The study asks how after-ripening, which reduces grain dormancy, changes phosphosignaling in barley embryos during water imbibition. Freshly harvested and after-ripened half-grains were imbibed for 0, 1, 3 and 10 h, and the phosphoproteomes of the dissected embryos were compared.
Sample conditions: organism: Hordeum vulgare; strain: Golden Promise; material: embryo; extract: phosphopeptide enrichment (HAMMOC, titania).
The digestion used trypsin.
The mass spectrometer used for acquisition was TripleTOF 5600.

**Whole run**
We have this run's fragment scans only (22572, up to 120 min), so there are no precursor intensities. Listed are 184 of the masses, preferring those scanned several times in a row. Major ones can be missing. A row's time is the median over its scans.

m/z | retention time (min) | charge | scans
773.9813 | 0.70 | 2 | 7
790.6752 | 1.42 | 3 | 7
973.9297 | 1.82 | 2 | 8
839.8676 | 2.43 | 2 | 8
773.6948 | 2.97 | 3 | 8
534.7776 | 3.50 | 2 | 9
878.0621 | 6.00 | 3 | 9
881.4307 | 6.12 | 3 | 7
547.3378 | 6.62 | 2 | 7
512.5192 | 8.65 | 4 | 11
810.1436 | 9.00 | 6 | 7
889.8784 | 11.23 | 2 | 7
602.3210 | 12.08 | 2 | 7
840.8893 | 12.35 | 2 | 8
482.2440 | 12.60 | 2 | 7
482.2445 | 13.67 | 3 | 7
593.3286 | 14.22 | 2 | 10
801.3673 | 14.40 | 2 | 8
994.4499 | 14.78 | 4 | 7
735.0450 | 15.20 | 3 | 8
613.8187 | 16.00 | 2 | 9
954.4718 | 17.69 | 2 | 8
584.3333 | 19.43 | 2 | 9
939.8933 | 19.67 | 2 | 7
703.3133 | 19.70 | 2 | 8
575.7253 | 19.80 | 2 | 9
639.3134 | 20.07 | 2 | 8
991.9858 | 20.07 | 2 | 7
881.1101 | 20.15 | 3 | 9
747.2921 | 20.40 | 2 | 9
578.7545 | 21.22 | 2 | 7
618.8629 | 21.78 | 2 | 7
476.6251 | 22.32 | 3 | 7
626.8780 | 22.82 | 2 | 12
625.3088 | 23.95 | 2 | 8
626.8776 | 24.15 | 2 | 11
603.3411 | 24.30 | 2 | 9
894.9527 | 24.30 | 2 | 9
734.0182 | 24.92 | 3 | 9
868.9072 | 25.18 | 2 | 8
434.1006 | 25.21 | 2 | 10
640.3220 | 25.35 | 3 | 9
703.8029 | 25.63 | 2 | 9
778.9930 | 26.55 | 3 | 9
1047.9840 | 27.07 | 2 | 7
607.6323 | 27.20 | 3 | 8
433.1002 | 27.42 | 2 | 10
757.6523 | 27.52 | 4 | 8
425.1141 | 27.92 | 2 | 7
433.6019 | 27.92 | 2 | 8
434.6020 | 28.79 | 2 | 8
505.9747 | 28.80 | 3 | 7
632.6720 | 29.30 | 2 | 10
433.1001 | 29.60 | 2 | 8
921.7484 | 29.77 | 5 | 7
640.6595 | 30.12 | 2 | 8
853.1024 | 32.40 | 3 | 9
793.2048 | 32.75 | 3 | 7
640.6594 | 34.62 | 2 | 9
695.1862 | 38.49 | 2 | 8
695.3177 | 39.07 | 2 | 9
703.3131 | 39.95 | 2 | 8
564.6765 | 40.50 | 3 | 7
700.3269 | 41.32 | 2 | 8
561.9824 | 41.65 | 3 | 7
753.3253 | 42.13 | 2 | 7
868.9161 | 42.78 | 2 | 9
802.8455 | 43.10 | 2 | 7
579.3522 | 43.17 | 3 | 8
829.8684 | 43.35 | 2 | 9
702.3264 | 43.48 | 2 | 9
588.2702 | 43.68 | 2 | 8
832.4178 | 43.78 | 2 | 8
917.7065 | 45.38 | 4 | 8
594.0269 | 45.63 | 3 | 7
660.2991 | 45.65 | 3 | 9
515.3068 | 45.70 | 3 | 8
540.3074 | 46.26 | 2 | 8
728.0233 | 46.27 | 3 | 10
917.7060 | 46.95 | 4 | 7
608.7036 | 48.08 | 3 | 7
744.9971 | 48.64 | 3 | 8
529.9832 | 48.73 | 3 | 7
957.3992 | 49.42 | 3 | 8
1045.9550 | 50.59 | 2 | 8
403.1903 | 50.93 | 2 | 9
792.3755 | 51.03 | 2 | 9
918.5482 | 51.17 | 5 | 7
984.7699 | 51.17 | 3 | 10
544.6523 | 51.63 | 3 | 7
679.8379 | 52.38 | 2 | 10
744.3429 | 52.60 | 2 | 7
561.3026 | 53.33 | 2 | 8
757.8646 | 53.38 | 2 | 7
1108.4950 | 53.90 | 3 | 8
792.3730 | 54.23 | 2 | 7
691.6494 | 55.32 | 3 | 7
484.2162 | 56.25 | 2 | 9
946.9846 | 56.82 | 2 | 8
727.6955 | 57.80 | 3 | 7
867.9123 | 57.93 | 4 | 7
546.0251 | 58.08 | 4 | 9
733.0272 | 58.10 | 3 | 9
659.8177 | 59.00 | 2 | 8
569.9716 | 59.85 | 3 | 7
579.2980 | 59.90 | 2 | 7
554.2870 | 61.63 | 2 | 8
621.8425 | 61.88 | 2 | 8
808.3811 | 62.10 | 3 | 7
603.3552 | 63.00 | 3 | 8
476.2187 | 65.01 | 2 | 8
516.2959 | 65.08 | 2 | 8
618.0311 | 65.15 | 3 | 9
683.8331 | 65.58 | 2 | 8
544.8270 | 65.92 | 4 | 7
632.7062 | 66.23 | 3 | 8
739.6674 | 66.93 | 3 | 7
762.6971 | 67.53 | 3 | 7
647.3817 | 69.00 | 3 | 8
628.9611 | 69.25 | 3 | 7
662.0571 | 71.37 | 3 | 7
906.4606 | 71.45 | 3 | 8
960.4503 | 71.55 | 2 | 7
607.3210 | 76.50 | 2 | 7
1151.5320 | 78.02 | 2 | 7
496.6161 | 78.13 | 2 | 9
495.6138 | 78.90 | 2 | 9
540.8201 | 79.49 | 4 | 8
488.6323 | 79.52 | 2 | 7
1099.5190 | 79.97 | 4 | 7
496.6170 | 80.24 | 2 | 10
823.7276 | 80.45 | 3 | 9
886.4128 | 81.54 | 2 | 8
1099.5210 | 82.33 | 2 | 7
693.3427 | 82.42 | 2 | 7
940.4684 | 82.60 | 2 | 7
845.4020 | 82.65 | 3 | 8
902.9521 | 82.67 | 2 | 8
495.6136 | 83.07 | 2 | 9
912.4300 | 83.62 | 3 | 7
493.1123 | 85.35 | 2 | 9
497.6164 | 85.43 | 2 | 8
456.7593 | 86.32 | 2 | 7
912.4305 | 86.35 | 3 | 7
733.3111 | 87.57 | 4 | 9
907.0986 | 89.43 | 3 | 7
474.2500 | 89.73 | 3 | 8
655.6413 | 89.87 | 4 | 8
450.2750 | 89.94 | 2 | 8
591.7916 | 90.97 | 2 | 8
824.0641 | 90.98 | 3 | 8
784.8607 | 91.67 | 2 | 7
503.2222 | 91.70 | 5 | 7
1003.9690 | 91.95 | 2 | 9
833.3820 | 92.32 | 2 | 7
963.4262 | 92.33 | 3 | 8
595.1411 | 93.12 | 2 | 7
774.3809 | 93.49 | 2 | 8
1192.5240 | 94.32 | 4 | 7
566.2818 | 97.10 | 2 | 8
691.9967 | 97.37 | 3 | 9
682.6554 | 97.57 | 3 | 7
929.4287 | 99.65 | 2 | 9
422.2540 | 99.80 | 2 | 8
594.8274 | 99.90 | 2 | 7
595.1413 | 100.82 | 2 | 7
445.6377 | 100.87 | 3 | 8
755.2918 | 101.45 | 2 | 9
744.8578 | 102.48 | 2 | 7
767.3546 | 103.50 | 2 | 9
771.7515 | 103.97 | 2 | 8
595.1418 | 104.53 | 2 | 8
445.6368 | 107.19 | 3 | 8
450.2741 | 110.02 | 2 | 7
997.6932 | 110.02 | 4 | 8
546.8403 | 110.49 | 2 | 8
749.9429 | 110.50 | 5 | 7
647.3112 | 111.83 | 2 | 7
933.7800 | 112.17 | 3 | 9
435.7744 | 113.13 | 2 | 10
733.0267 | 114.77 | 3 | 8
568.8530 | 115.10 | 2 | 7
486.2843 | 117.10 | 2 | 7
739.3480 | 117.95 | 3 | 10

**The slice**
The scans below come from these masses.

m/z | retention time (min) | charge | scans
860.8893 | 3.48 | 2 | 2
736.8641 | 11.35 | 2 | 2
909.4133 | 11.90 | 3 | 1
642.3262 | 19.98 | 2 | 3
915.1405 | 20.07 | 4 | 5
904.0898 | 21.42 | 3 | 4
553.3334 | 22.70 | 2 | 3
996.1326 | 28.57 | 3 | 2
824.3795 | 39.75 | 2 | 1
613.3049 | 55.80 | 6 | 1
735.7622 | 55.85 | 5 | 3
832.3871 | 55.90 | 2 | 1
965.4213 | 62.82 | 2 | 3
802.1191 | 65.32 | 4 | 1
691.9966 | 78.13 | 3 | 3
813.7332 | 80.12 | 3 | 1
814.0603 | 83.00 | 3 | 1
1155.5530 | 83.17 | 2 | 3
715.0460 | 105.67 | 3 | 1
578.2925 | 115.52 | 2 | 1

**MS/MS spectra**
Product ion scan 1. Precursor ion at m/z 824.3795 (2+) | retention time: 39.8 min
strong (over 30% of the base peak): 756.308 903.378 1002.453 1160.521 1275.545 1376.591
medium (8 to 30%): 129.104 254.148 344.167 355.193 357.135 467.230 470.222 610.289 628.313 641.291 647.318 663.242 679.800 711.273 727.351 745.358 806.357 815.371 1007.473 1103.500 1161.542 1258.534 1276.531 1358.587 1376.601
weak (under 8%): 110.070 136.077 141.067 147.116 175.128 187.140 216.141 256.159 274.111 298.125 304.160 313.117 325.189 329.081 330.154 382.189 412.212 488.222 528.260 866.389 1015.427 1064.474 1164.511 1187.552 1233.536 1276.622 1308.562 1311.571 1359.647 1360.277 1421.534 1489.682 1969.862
Leading candidate: GTLTDGTVFDSSYER (near certain, 99%)
Interpreted peaks:
- 136.077: imm(Y)
- 141.067: b2-H2O
- 254.148: b3-H2O
- 304.160: y2
- 355.193: b4-H2O
- 467.230: y3
- 470.222: b5-H2O
- 641.291: y5
- 679.800: y12-H2O++
- 727.351: b8-H2O
- 745.358: b8
- 756.308: y6
- 815.371: prec-H2O++
- 903.378: y7
- 1002.453: y8
- 1007.473: b10
- 1103.500: y9
- 1160.521: y10
- 1258.534: y11-NH3
- 1275.545: y11
- 1358.587: y12-H2O
- 1376.601: y12
- 1489.682: y13

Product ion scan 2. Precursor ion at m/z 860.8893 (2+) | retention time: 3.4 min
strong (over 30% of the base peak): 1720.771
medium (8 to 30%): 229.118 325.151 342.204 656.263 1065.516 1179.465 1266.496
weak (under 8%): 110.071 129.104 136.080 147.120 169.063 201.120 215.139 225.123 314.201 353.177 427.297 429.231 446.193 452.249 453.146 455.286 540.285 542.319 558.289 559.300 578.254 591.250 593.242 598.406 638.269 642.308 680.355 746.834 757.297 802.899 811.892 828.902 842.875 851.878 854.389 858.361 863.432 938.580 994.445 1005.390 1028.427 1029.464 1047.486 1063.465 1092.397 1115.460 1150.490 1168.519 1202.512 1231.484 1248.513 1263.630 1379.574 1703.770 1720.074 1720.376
Leading candidate: VELLSSSM[+15.9949]TTPTSS[+79.9663]GK (toss-up, 45%); or VELLSSSM[+15.9949]TTPTS[+79.9663]SGK (long shot, 35%); or VELLSSSM[+15.9949]TTPT[+79.9663]SSGK (long shot, 20%)
The peaks do not settle the modification site.
Interpreted peaks under the best match:
- 201.120: a2
- 229.118: b2
- 342.204: b3
- 455.286: b4
- 542.319: b5
- 558.289: y6-H3PO4
- 656.263: y6
- 746.834: y14++
- 811.892: prec-H3PO4++
- 851.878: prec-H2O++
- 858.361: y8
- 863.432: b8
- 994.445: y10-H3PO4
- 1005.390: y9
- 1028.427: y10-CH4SO
- 1065.516: b10
- 1115.460: y11-CH4SO
- 1168.519: y12-H3PO4
- 1179.465: y11
- 1263.630: b12
- 1266.496: y12
- 1379.574: y13
- 1720.771: prec

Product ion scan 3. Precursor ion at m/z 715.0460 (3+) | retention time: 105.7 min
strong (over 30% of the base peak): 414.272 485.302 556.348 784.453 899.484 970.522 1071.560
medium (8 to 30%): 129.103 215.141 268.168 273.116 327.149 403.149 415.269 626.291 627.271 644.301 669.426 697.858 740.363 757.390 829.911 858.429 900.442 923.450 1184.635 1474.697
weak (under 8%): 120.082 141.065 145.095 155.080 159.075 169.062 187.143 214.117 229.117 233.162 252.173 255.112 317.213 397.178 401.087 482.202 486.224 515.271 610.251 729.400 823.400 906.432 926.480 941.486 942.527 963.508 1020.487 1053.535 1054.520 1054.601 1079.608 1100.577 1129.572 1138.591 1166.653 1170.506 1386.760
Leading candidate: ANSASNVITTITADDLAAPGLK (near certain, 99%)
Interpreted peaks:
- 129.103: y1-H2O
- 141.065: int SA-H2O
- 155.080: int PG
- 159.075: int SA
- 169.062: b2-NH3
- 214.117: int NV
- 229.117: int DL
- 255.112: b3-H2O
- 273.116: b3
- 317.213: y3
- 414.272: y4
- 485.302: y5
- 556.348: y6
- 626.291: b7-H2O
- 627.271: b7-NH3
- 644.301: b7
- 669.426: y7
- 740.363: b8-NH3
- 757.390: b8
- 784.453: y8
- 858.429: b9
- 899.484: y9
- 941.486: b10-H2O
- 970.522: y10
- 1071.560: y11
- 1166.653: y12-H2O
- 1184.635: y12
- 1386.760: y14
- 1474.697: b15

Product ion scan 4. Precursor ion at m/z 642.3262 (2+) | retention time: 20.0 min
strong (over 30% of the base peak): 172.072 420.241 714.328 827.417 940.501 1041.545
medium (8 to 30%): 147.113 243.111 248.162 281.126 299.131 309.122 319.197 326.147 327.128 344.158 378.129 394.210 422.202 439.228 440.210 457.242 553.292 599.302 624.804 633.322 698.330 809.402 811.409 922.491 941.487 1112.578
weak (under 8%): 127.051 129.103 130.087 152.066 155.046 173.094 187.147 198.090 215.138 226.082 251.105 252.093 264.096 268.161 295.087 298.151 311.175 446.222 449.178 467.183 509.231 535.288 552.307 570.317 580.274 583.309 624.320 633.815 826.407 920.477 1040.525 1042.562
Leading candidate: NQTLLDHWTR (likely, 75%)
Interpreted peaks:
- 215.138: int TL
- 226.082: b2-NH3
- 243.111: b2
- 326.147: b3-H2O
- 327.128: b3-NH3
- 344.158: b3
- 439.228: b4-H2O
- 440.210: b4-NH3
- 457.242: b4
- 552.307: b5-H2O
- 553.292: b5-NH3
- 570.317: b5
- 599.302: y4
- 633.322: prec-H2O++
- 633.815: prec-NH3++
- 714.328: y5
- 809.402: y6-H2O
- 827.417: y6
- 922.491: y7-H2O
- 940.501: y7
- 1041.545: y8

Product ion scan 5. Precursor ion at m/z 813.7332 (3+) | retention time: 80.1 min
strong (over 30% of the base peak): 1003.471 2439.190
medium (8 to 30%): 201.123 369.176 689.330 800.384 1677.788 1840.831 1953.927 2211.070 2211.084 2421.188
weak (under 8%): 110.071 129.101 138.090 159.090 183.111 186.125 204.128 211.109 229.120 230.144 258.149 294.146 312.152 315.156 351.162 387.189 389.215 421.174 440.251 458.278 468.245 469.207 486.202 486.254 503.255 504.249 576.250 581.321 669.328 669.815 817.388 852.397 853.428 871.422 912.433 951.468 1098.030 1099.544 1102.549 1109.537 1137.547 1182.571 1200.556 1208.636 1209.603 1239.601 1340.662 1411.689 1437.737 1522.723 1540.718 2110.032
Leading candidate: EVTGVLYHEATHVWQWNGQGK (near certain, 99%)
Interpreted peaks:
- 110.071: imm(H)
- 129.101: y1-H2O
- 159.090: imm(W)
- 186.125: y2-H2O
- 201.123: a2
- 211.109: b2-H2O
- 229.120: b2
- 312.152: b3-H2O
- 369.176: b4-H2O
- 387.189: b4
- 389.215: y4
- 468.245: b5-H2O
- 486.254: b5
- 503.255: y5
- 581.321: b6-H2O
- 669.328: b12++
- 689.330: y6
- 800.384: y7-NH3
- 817.388: y7
- 912.433: y15-NH3++
- 1003.471: y8
- 1099.544: b10
- 1102.549: y9
- 1109.537: b19-H2O++
- 1182.571: b11-H2O
- 1239.601: y10
- 1340.662: y11
- 1411.689: y12
- 1522.723: y13-H2O
- 1540.718: y13
- 1677.788: y14
- 1840.831: y15
- 1953.927: y16
- 2110.032: y18
- 2211.070: y19
- 2439.190: prec

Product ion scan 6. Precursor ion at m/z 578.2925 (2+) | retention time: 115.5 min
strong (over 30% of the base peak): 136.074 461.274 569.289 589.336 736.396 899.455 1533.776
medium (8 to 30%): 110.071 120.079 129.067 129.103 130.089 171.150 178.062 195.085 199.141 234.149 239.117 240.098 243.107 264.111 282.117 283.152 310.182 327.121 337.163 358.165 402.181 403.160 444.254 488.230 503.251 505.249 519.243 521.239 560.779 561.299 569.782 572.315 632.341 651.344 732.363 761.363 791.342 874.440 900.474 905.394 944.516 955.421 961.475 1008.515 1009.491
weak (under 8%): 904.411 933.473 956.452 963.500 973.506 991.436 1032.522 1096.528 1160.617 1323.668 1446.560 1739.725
Leading candidate: QQYFQNLSK (near certain, 99%)
Interpreted peaks:
- 120.079: imm(F)
- 129.103: y1-H2O
- 130.089: y1-NH3
- 136.074: imm(Y)
- 234.149: y2
- 239.117: b2-H2O
- 240.098: b2-NH3
- 402.181: b3-H2O
- 403.160: b3-NH3
- 444.254: y4-NH3
- 461.274: y4
- 505.249: y8-H2O++
- 569.289: prec-H2O++
- 569.782: prec-NH3++
- 572.315: y5-NH3
- 589.336: y5
- 736.396: y6
- 791.342: b6-H2O
- 899.455: y7
- 1009.491: b8

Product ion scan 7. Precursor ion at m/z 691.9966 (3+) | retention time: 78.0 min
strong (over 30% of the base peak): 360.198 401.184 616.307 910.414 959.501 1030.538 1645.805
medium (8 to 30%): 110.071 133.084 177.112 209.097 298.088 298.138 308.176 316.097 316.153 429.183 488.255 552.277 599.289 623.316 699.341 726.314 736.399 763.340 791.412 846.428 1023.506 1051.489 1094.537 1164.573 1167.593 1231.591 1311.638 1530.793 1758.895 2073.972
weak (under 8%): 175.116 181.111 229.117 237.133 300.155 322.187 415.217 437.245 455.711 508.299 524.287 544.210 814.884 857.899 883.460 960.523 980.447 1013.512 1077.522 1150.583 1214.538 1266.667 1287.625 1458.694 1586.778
Leading candidate: C[+39.9949]TAIDSIVHAIFM[+15.9949]QQGQR (likely, 70%)
Interpreted peaks:
- 110.071: imm(H)
- 175.116: y1
- 229.117: int ID
- 237.133: int VH
- 298.088: b3-H2O
- 300.155: int AID
- 316.097: b3
- 322.187: int HAI
- 360.198: y3
- 401.184: a4
- 415.217: int DSIV
- 429.183: b4
- 455.711: y7++
- 488.255: y4
- 544.210: b5
- 599.289: y5-NH3
- 616.307: y5
- 726.314: b7-H2O
- 763.340: y6
- 814.884: y14-NH3++
- 857.899: b15++
- 910.414: y7
- 959.501: y8-CH4SO
- 980.447: b9
- 1023.506: y8
- 1030.538: y9-CH4SO
- 1051.489: b10
- 1077.522: y9-NH3
- 1094.537: y9
- 1164.573: b11
- 1167.593: y10-CH4SO
- 1231.591: y10
- 1266.667: y11-CH4SO
- 1311.638: b12
- 1458.694: b13
- 1530.793: y13
- 1645.805: y14
- 1758.895: y15
- 2073.972: prec

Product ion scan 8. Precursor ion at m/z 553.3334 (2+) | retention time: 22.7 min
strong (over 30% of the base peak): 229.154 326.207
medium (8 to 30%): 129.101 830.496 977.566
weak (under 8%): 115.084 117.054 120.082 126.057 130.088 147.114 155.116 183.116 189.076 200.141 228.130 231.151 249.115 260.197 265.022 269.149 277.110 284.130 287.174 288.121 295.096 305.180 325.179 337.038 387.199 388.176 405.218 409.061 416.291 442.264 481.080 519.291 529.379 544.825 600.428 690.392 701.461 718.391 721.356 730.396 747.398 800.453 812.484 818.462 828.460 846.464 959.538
Leading candidate: KFETALGVLK (near certain, 99%)
Interpreted peaks:
- 120.082: imm(F)
- 129.101: y1-H2O
- 130.088: y1-NH3
- 147.114: y1
- 260.197: y2
- 387.199: b3-H2O
- 405.218: b3
- 416.291: y4
- 529.379: y5
- 544.825: prec-NH3++
- 690.392: b6
- 701.461: y7
- 747.398: b7
- 812.484: y8-H2O
- 828.460: b8-H2O
- 830.496: y8
- 846.464: b8
- 959.538: b9
- 977.566: y9

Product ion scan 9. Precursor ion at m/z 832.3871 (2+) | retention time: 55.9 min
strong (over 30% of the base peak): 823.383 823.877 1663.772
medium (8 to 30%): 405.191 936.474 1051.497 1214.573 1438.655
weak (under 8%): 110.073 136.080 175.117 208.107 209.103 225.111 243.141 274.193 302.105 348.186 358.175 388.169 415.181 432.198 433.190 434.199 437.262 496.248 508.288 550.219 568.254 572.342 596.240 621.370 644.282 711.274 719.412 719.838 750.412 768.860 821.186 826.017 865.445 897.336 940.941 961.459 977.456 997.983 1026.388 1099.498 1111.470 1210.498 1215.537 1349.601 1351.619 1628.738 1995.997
Leading candidate: QPSHYDADEIAYVR (near certain, 99%)
Interpreted peaks:
- 110.073: imm(H)
- 175.117: y1
- 208.107: b2-H2O
- 274.193: y2
- 432.198: b4-H2O
- 433.190: b4-NH3
- 508.288: y4
- 596.240: b5-NH3
- 621.370: y5
- 711.274: b6-NH3
- 719.838: y12++
- 750.412: y6
- 823.383: prec-H2O++
- 823.877: prec-NH3++
- 865.445: y7
- 897.336: b8-NH3
- 936.474: y8
- 1026.388: b9-NH3
- 1051.497: y9
- 1210.498: b11-NH3
- 1214.573: y10
- 1351.619: y11
- 1438.655: y12
- 1663.772: prec

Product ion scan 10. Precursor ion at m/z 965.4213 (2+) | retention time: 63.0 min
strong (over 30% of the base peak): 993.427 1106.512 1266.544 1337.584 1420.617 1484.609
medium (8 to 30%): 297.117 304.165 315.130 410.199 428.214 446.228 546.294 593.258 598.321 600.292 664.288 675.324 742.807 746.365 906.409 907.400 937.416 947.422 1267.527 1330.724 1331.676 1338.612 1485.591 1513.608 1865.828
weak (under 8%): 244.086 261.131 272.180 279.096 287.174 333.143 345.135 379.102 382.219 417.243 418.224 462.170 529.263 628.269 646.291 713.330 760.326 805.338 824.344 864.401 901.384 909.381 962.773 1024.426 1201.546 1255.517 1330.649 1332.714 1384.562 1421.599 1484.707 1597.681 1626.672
Leading candidate: SGSTIM[+15.9949]AC[+57.0215]ISC[+57.0215]AEELER (near certain, 99%)
Interpreted peaks:
- 304.165: y2
- 315.130: b4-H2O
- 333.143: b4
- 417.243: y3
- 428.214: b5-H2O
- 446.228: b5
- 529.263: y4-NH3
- 546.294: y4
- 593.258: b6
- 646.291: b7-H2O
- 664.288: b7
- 675.324: y5
- 742.807: y12++
- 746.365: y6
- 760.326: b8-CH4SO
- 824.344: b8
- 906.409: y7
- 937.416: b9
- 993.427: y8
- 1024.426: b10
- 1106.512: y9
- 1255.517: b12
- 1266.544: y10
- 1337.584: y11
- 1384.562: b13
- 1420.617: y12-CH4SO
- 1484.609: y12
- 1485.591: a14
- 1513.608: b14
- 1597.681: y13
- 1626.672: b15

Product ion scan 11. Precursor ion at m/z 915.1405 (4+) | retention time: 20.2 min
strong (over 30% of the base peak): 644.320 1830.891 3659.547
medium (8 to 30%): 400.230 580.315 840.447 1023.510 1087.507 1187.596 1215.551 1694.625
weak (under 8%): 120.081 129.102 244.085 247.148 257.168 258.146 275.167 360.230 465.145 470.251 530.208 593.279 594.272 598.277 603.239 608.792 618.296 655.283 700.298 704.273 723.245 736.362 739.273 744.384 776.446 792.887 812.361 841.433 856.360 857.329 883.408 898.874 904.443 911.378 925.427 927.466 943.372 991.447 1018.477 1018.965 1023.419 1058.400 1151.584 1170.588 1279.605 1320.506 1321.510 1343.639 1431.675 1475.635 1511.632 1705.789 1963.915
Leading candidate: AKHDSDSDSDFDSSEATSAPRS[+79.9663]PTPLEEEVDQK (toss-up, 50%); or AKHDSDSDSDFDSSEATS[+79.9663]APRSPTPLEEEVDQK (long shot, 15%); or AKHDSDSDSDFDSSEATSAPRSPT[+79.9663]PLEEEVDQK (long shot, 10%); or AKHDSDSDSDFDSSEAT[+79.9663]SAPRSPTPLEEEVDQK (long shot, 5%)
The peaks do not settle the modification site.
Interpreted peaks under the best match:
- 120.081: imm(F)
- 129.102: y1-H2O
- 258.146: y2-NH3
- 275.167: y2
- 603.239: b11++
- 704.273: b13++
- 739.273: b14-NH3++
- 856.360: b8
- 943.372: b9
- 1058.400: b10
- 1187.596: y10
- 1320.506: b12
- 1321.510: b12 isotope
- 1511.632: b28-H2O++
- 1694.625: b16
- 1963.915: y17

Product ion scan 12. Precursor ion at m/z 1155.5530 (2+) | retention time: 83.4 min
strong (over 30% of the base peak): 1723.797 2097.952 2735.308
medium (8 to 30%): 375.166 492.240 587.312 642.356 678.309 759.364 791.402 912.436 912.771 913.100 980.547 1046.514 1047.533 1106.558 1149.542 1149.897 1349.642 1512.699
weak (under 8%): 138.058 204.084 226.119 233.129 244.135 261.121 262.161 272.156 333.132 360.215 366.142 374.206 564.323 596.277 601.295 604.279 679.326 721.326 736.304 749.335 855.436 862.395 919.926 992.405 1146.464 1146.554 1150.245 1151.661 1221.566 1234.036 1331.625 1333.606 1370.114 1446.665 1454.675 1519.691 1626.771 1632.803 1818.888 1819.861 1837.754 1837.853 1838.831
Leading candidate: LVPYNPNYQDESVLWTESR (near certain, 99%)
Interpreted peaks:
- 375.166: int PYN
- 492.240: y4
- 587.312: b5
- 678.309: y5
- 791.402: y6
- 862.395: y14++
- 1106.558: y9
- 1146.554: prec-H2O++
- 1221.566: y10
- 1331.625: y11-H2O
- 1333.606: b11
- 1349.642: y11
- 1512.699: y12
- 1519.691: b13
- 1626.771: y13
- 1632.803: b14
- 1723.797: y14
- 1818.888: b15
- 1819.861: y15-H2O
- 1837.853: y15
- 2097.952: y17

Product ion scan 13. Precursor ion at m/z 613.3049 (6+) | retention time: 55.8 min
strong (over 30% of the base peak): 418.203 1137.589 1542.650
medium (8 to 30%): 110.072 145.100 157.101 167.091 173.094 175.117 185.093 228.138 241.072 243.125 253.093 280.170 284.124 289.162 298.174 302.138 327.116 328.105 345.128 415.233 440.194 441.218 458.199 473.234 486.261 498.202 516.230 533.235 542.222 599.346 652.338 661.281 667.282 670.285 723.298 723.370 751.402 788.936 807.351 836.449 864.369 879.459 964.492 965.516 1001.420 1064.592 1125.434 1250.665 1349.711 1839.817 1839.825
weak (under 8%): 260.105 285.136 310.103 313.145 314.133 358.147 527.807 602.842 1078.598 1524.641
Leading candidate: ATEIAIVTHGSGIVQVVC[+57.0215]PSIPSGAGGDHGHHDEGGR (very likely, 90%)
Interpreted peaks:
- 110.072: imm(H)
- 145.100: a2
- 173.094: b2
- 175.117: y1
- 185.093: int PS
- 253.093: int DH
- 260.105: int VC[+57.0215]
- 284.124: b3-H2O
- 289.162: y3
- 298.174: int PSI
- 302.138: b3
- 418.203: y4
- 486.261: b5
- 533.235: y5
- 599.346: b6
- 667.282: y20+++
- 670.285: y6
- 723.298: y15++
- 788.936: b16++
- 807.351: y7
- 864.369: y8
- 1001.420: y9
- 1137.589: b12
- 1250.665: b13
- 1524.641: y16-H2O
- 1542.650: y16
- 1839.817: y19

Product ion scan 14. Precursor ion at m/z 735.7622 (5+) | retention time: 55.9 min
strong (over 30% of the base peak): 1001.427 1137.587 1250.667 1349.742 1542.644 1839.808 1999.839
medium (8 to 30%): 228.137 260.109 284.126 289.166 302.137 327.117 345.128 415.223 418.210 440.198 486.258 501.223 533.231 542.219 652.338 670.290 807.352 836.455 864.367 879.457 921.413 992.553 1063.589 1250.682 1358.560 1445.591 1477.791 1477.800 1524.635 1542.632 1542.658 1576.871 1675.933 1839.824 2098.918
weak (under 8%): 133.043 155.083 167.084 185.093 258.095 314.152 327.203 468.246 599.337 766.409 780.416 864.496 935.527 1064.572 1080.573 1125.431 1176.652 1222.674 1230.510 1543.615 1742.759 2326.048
Same neutral mass as scan 13, at another charge and at about the same time. The peaks in common include that scan's y4, y5, y6, y7, y8, y9, y16 and y19.
Leading candidate: ATEIAIVTHGSGIVQVVC[+57.0215]PSIPSGAGGDHGHHDEGGR (near certain, 99%)
Interpreted peaks:
- 133.043: imm(C(cam))
- 155.083: b2-H2O
- 185.093: int PS
- 228.137: int VQ
- 260.109: int VC[+57.0215]
- 284.126: b3-H2O
- 289.166: y3
- 302.137: b3
- 327.203: int VQV
- 415.223: b4
- 418.210: y4
- 468.246: b5-H2O
- 486.258: b5
- 501.223: y9++
- 533.231: y5
- 599.337: b6
- 670.290: y6
- 780.416: b16-NH3++
- 807.352: y7
- 864.367: y8
- 1001.427: y9
- 1080.573: b11
- 1137.587: b12
- 1222.674: a13
- 1230.510: y12
- 1250.667: b13
- 1349.742: b14
- 1358.560: y14
- 1445.591: y15
- 1477.800: b15
- 1524.635: y16-H2O
- 1542.644: y16
- 1576.871: b16
- 1675.933: b17
- 1742.759: y18
- 1839.808: y19
- 1999.839: y20
- 2098.918: y21
- 2326.048: y23

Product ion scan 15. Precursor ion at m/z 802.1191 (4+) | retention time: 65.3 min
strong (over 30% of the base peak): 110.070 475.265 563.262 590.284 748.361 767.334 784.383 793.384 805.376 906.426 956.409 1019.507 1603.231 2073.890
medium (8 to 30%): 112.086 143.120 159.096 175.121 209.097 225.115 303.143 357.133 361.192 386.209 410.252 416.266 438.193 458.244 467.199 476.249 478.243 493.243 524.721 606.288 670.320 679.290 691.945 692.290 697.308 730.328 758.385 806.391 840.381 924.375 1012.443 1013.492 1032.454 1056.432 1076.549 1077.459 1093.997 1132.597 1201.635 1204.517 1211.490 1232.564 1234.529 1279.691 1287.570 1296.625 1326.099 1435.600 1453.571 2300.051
Leading candidate: AHGGDVHC[+57.0215]VDWNPHDVNYILTGSADNSVR (very likely, 90%)
Interpreted peaks:
- 110.070: imm(H)
- 112.086: imm(R-NH3)
- 175.121: y1
- 458.244: y4-NH3
- 467.199: b9++
- 475.265: y4
- 524.721: b10++
- 563.262: int PHDVN
- 590.284: y5
- 691.945: b18+++
- 748.361: y7
- 767.334: b20+++
- 805.376: y8
- 906.426: y9
- 1019.507: y10
- 1093.997: b19++
- 1132.597: y11
- 1234.529: b11
- 1326.099: y23-H2O++
- 1603.231: prec++
- 2073.890: b18
- 2300.051: b20

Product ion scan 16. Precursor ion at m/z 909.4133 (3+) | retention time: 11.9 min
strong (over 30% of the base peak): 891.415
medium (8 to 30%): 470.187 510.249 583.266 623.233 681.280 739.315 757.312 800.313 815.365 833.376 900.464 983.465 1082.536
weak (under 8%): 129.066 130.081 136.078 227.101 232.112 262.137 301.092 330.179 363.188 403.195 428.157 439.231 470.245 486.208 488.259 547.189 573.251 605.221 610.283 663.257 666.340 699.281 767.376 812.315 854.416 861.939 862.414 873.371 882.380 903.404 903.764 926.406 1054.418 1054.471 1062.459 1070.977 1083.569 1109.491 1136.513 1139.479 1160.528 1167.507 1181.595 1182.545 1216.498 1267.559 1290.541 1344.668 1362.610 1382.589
Leading candidate: NPEEIPW[+15.9949]GEAGADYVVESTGVFTDK (long shot, 35%)
Interpreted peaks:
- 136.078: imm(Y)
- 262.137: y2
- 363.188: y3
- 470.187: b4
- 510.249: y4
- 583.266: b5
- 666.340: y6
- 767.376: y7
- 854.416: y8
- 882.380: b7
- 903.404: prec-H2O+++
- 983.465: y9
- 1082.536: y10
- 1139.479: b10
- 1181.595: y11
- 1267.559: b12
- 1344.668: y12
- 1382.589: b13

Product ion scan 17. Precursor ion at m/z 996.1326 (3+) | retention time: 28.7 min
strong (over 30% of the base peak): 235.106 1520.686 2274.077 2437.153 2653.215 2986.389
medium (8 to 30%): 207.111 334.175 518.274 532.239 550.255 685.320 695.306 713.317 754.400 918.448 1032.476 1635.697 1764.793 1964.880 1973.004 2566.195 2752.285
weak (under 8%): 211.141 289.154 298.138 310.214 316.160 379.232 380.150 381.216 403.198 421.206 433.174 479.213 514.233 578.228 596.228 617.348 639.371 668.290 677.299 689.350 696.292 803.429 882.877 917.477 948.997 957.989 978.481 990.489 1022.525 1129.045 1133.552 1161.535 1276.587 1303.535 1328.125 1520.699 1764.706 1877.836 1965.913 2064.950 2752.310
Leading candidate: SFVSEYPIVSIEDPFDQDDWVHYAK (near certain, 99%)
Interpreted peaks:
- 207.111: a2
- 235.106: b2
- 310.214: int PIV
- 316.160: b3-H2O
- 334.175: b3
- 380.150: int SEY
- 381.216: y3
- 403.198: b4-H2O
- 421.206: b4
- 479.213: int VSEY
- 518.274: y4
- 532.239: b5-H2O
- 550.255: b5
- 617.348: y5
- 639.371: int PIVSIE
- 685.320: a6
- 695.306: b6-H2O
- 713.317: b6
- 803.429: y6
- 882.877: y14++
- 918.448: y7
- 1022.525: b9
- 1032.476: y17++
- 1129.045: y19-NH3++
- 1161.535: y9
- 1520.686: y12
- 1635.697: y13
- 1877.836: y15
- 1964.880: y16
- 2274.077: y19
- 2437.153: y20
- 2566.195: y21
- 2653.215: y22
- 2752.285: y23
- 2986.389: prec

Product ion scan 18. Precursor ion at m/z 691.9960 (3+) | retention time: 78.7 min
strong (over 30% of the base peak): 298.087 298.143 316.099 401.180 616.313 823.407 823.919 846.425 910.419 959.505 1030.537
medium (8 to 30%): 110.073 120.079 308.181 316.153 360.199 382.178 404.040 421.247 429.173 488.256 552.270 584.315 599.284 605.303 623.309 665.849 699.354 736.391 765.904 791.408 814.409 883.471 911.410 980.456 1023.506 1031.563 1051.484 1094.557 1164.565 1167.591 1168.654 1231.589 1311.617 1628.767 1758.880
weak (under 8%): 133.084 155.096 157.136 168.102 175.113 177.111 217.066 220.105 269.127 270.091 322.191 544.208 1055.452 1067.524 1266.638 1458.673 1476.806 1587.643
Leading candidate: C[+39.9949]TAIDSIVHAIFM[+15.9949]QQGQR (likely, 70%)
Interpreted peaks:
- 110.073: imm(H)
- 120.079: imm(F)
- 217.066: a2
- 298.087: b3-H2O
- 316.099: b3
- 360.199: y3
- 382.178: y6++
- 429.173: b4
- 488.256: y4
- 544.208: b5
- 599.284: y5-NH3
- 616.313: y5
- 665.849: y11++
- 699.354: y6-CH4SO
- 765.904: y13++
- 791.408: y14-CH4SO++
- 814.409: y14-H2O++
- 823.407: y14++
- 846.425: y7-CH4SO
- 910.419: y7
- 959.505: y8-CH4SO
- 980.456: b9
- 1023.506: y8
- 1030.537: y9-CH4SO
- 1051.484: b10
- 1094.557: y9
- 1164.565: b11
- 1231.589: y10
- 1311.617: b12
- 1458.673: b13
- 1628.767: y14-NH3
- 1758.880: y15

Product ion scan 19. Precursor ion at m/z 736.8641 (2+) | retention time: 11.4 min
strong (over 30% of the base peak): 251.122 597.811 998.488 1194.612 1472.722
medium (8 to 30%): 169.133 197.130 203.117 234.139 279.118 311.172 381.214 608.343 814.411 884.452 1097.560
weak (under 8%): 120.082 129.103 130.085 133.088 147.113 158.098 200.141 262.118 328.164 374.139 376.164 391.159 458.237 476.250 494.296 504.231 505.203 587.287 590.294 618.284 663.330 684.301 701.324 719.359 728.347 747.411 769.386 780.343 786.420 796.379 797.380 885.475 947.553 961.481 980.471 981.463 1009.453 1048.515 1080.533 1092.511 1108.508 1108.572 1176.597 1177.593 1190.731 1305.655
Leading candidate: FMPVNFENIFSK (near certain, 99%)
Interpreted peaks:
- 120.082: imm(F)
- 129.103: y1-H2O
- 130.085: y1-NH3
- 147.113: y1
- 169.133: int PV-CO
- 197.130: int PV
- 251.122: a2
- 262.118: int NF
- 279.118: b2
- 311.172: int PVN
- 376.164: b3
- 381.214: y3
- 391.159: int NFE
- 458.237: int PVNF
- 494.296: y4
- 505.203: int NFEN
- 597.811: y10++
- 608.343: y5
- 663.330: y11++
- 701.324: int PVNFEN
- 719.359: y6-H2O
- 728.347: prec-NH3++
- 884.452: y7
- 980.471: y8-H2O
- 981.463: y8-NH3
- 998.488: y8
- 1080.533: y9-NH3
- 1092.511: b9
- 1097.560: y9
- 1176.597: y10-H2O
- 1177.593: y10-NH3
- 1194.612: y10
- 1472.722: prec

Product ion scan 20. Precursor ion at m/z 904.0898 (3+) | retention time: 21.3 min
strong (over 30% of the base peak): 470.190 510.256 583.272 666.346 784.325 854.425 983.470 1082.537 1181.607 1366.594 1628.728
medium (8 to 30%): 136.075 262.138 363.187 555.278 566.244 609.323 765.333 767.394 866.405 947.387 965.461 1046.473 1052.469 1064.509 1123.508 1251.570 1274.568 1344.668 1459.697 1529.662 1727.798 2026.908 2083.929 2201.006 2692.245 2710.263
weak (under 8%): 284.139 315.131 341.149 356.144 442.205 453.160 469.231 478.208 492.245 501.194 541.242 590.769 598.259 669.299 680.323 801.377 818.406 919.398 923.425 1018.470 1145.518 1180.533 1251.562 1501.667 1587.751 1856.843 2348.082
Leading candidate: NPEEIPWGEAGADYVVESTGVFTDK (very likely, 95%); or PNEEIPWGEAGADYVVESTGVFTDK (long shot, 5%)
These differ by one swap of neighbours.
Interpreted peaks under the best match:
- 136.075: imm(Y)
- 262.138: y2
- 284.139: int PW
- 315.131: int GEAG
- 341.149: b3
- 356.144: int PEE
- 363.187: y3
- 453.160: b4-NH3
- 469.231: int PEEI
- 470.190: b4
- 492.245: y9++
- 510.256: y4
- 541.242: int PWGEA
- 555.278: a5
- 566.244: b5-NH3
- 583.272: b5
- 598.259: int PWGEAG
- 609.323: y5
- 666.346: y6
- 680.323: b6
- 767.394: y7
- 854.425: y8
- 866.405: b7
- 923.425: b8
- 965.461: y9-H2O
- 983.470: y9
- 1052.469: b9
- 1064.509: y20++
- 1082.537: y10
- 1123.508: b10
- 1180.533: b11
- 1181.607: y11
- 1251.562: b12
- 1344.668: y12
- 1366.594: b13
- 1459.697: y13
- 1501.667: a14
- 1529.662: b14
- 1587.751: y15
- 1628.728: b15
- 1727.798: b16
- 1856.843: b17
- 2026.908: b19-H2O
- 2083.929: b20-H2O
- 2201.006: b21
- 2348.082: b22
- 2710.263: prec

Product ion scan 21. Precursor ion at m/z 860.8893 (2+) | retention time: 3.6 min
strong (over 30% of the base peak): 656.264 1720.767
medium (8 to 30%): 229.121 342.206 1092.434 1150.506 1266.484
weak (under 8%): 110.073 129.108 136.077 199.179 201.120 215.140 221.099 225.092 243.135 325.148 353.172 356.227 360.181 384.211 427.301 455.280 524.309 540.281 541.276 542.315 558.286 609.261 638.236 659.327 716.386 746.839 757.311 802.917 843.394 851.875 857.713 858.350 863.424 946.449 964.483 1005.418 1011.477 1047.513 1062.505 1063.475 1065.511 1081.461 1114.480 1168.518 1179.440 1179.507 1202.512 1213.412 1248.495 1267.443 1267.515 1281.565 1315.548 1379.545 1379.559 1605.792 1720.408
Leading candidate: VELLSSSM[+15.9949]TTPTSS[+79.9663]GK (toss-up, 50%); or VELLSSSM[+15.9949]TTPTS[+79.9663]SGK (long shot, 35%); or VELLSSSM[+15.9949]TTPT[+79.9663]SSGK (long shot, 10%)
The peaks do not settle the modification site.
Interpreted peaks under the best match:
- 201.120: a2
- 215.140: int EL-CO
- 229.121: b2
- 243.135: int EL
- 342.206: b3
- 360.181: y4-H3PO4
- 455.280: b4
- 524.309: b5-H2O
- 542.315: b5
- 558.286: y6-H3PO4
- 656.264: y6
- 659.327: y7-H3PO4
- 716.386: b7
- 746.839: y14++
- 757.311: y7
- 851.875: prec-H2O++
- 858.350: y8
- 863.424: b8
- 946.449: b9-H2O
- 964.483: b9
- 1047.513: b10-H2O
- 1065.511: b10
- 1092.434: y10
- 1168.518: y12-H3PO4
- 1179.440: y11
- 1248.495: y12-H2O
- 1266.484: y12
- 1379.559: y13
- 1720.767: prec

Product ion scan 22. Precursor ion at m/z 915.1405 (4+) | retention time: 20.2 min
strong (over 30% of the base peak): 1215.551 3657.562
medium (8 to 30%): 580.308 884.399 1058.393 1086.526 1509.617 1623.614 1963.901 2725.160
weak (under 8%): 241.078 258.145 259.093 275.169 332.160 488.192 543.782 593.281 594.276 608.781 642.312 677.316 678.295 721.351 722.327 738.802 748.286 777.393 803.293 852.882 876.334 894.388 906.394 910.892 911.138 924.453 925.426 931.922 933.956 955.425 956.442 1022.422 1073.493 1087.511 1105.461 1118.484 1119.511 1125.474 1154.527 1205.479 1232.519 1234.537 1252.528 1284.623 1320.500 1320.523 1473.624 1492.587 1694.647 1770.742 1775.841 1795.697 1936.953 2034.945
Leading candidate: AKHDSDSDSDFDSSEATSAPRS[+79.9663]PTPLEEEVDQK (likely, 70%); or AKHDSDSDSDFDSSEATSAPRSPT[+79.9663]PLEEEVDQK (long shot, 10%); or AKHDSDSDSDFDSSEATS[+79.9663]APRSPTPLEEEVDQK (long shot, 5%)
The peaks do not settle the modification site.
Interpreted peaks under the best match:
- 258.145: y2-NH3
- 275.169: y2
- 803.293: b15-H2O++
- 852.882: y14++
- 910.892: prec-NH3++++
- 911.138: prec-NH3++++ isotope
- 931.922: y16++
- 1058.393: b10
- 1073.493: y19-H2O++
- 1086.526: y9
- 1205.479: b11
- 1284.623: y11
- 1320.500: b12
- 1623.614: b15
- 1694.647: b16
- 1775.841: y15
- 1795.697: b17
- 1936.953: y18-H3PO4
- 1963.901: y17
- 2034.945: y18

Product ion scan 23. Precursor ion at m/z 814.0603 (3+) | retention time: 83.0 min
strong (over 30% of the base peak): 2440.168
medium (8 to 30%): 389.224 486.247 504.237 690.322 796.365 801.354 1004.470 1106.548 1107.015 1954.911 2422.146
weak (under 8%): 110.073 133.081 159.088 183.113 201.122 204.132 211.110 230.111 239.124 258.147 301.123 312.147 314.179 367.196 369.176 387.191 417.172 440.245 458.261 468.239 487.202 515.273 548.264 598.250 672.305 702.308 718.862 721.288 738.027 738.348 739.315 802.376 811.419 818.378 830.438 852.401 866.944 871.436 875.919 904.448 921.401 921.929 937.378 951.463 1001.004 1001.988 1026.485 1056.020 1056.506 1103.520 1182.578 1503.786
Compared with scan 5, this peptide measures about 0.98 Da heavier. Recurring here: scan 5's b4 and b5. Shifted by that mass: scan 5's y5 to 504.237, y6 to 690.322, y7 to 818.378, y8 to 1004.470, y9 to 1103.520.
Leading candidate: EVTGVLYHEATHVWQWN[+0.9840]GQGK (near certain, 98%)
Interpreted peaks:
- 110.073: imm(H)
- 201.122: a2
- 204.132: y2
- 211.110: b2-H2O
- 369.176: b4-H2O
- 387.191: b4
- 458.261: a5
- 468.239: b5-H2O
- 486.247: b5
- 504.237: y5
- 690.322: y6
- 718.862: b13++
- 738.027: y19+++
- 801.354: y7-NH3
- 818.378: y7
- 875.919: b15++
- 1004.470: y8
- 1026.485: b17++
- 1056.020: y18++
- 1103.520: y9
- 1106.548: y19++
- 1182.578: b11-H2O
- 1954.911: y16
- 2440.168: prec

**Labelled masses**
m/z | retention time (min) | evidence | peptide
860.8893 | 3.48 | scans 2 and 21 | VELLSSSM[+15.9949]TTPTSS[+79.9663]GK (site uncertain)
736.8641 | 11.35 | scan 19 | FMPVNFENIFSK
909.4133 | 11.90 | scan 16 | NPEEIPW[+15.9949]GEAGADYVVESTGVFTDK (only a guess)
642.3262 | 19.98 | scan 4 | NQTLLDHWTR (uncertain)
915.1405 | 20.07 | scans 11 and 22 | AKHDSDSDSDFDSSEATSAPRS[+79.9663]PTPLEEEVDQK (site uncertain)
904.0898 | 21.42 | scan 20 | NPEEIPWGEAGADYVVESTGVFTDK
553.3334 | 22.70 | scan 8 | KFETALGVLK
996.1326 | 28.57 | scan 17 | SFVSEYPIVSIEDPFDQDDWVHYAK
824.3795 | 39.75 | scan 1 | GTLTDGTVFDSSYER
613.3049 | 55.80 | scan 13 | ATEIAIVTHGSGIVQVVC[+57.0215]PSIPSGAGGDHGHHDEGGR
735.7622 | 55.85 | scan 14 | ATEIAIVTHGSGIVQVVC[+57.0215]PSIPSGAGGDHGHHDEGGR
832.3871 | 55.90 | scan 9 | QPSHYDADEIAYVR
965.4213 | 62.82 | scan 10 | SGSTIM[+15.9949]AC[+57.0215]ISC[+57.0215]AEELER
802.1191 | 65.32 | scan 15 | AHGGDVHC[+57.0215]VDWNPHDVNYILTGSADNSVR
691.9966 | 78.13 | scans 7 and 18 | C[+39.9949]TAIDSIVHAIFM[+15.9949]QQGQR (uncertain)
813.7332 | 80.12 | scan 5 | EVTGVLYHEATHVWQWNGQGK
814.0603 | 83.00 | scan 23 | EVTGVLYHEATHVWQWN[+0.9840]GQGK
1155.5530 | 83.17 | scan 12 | LVPYNPNYQDESVLWTESR
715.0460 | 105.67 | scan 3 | ANSASNVITTITADDLAAPGLK
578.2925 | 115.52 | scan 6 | QQYFQNLSK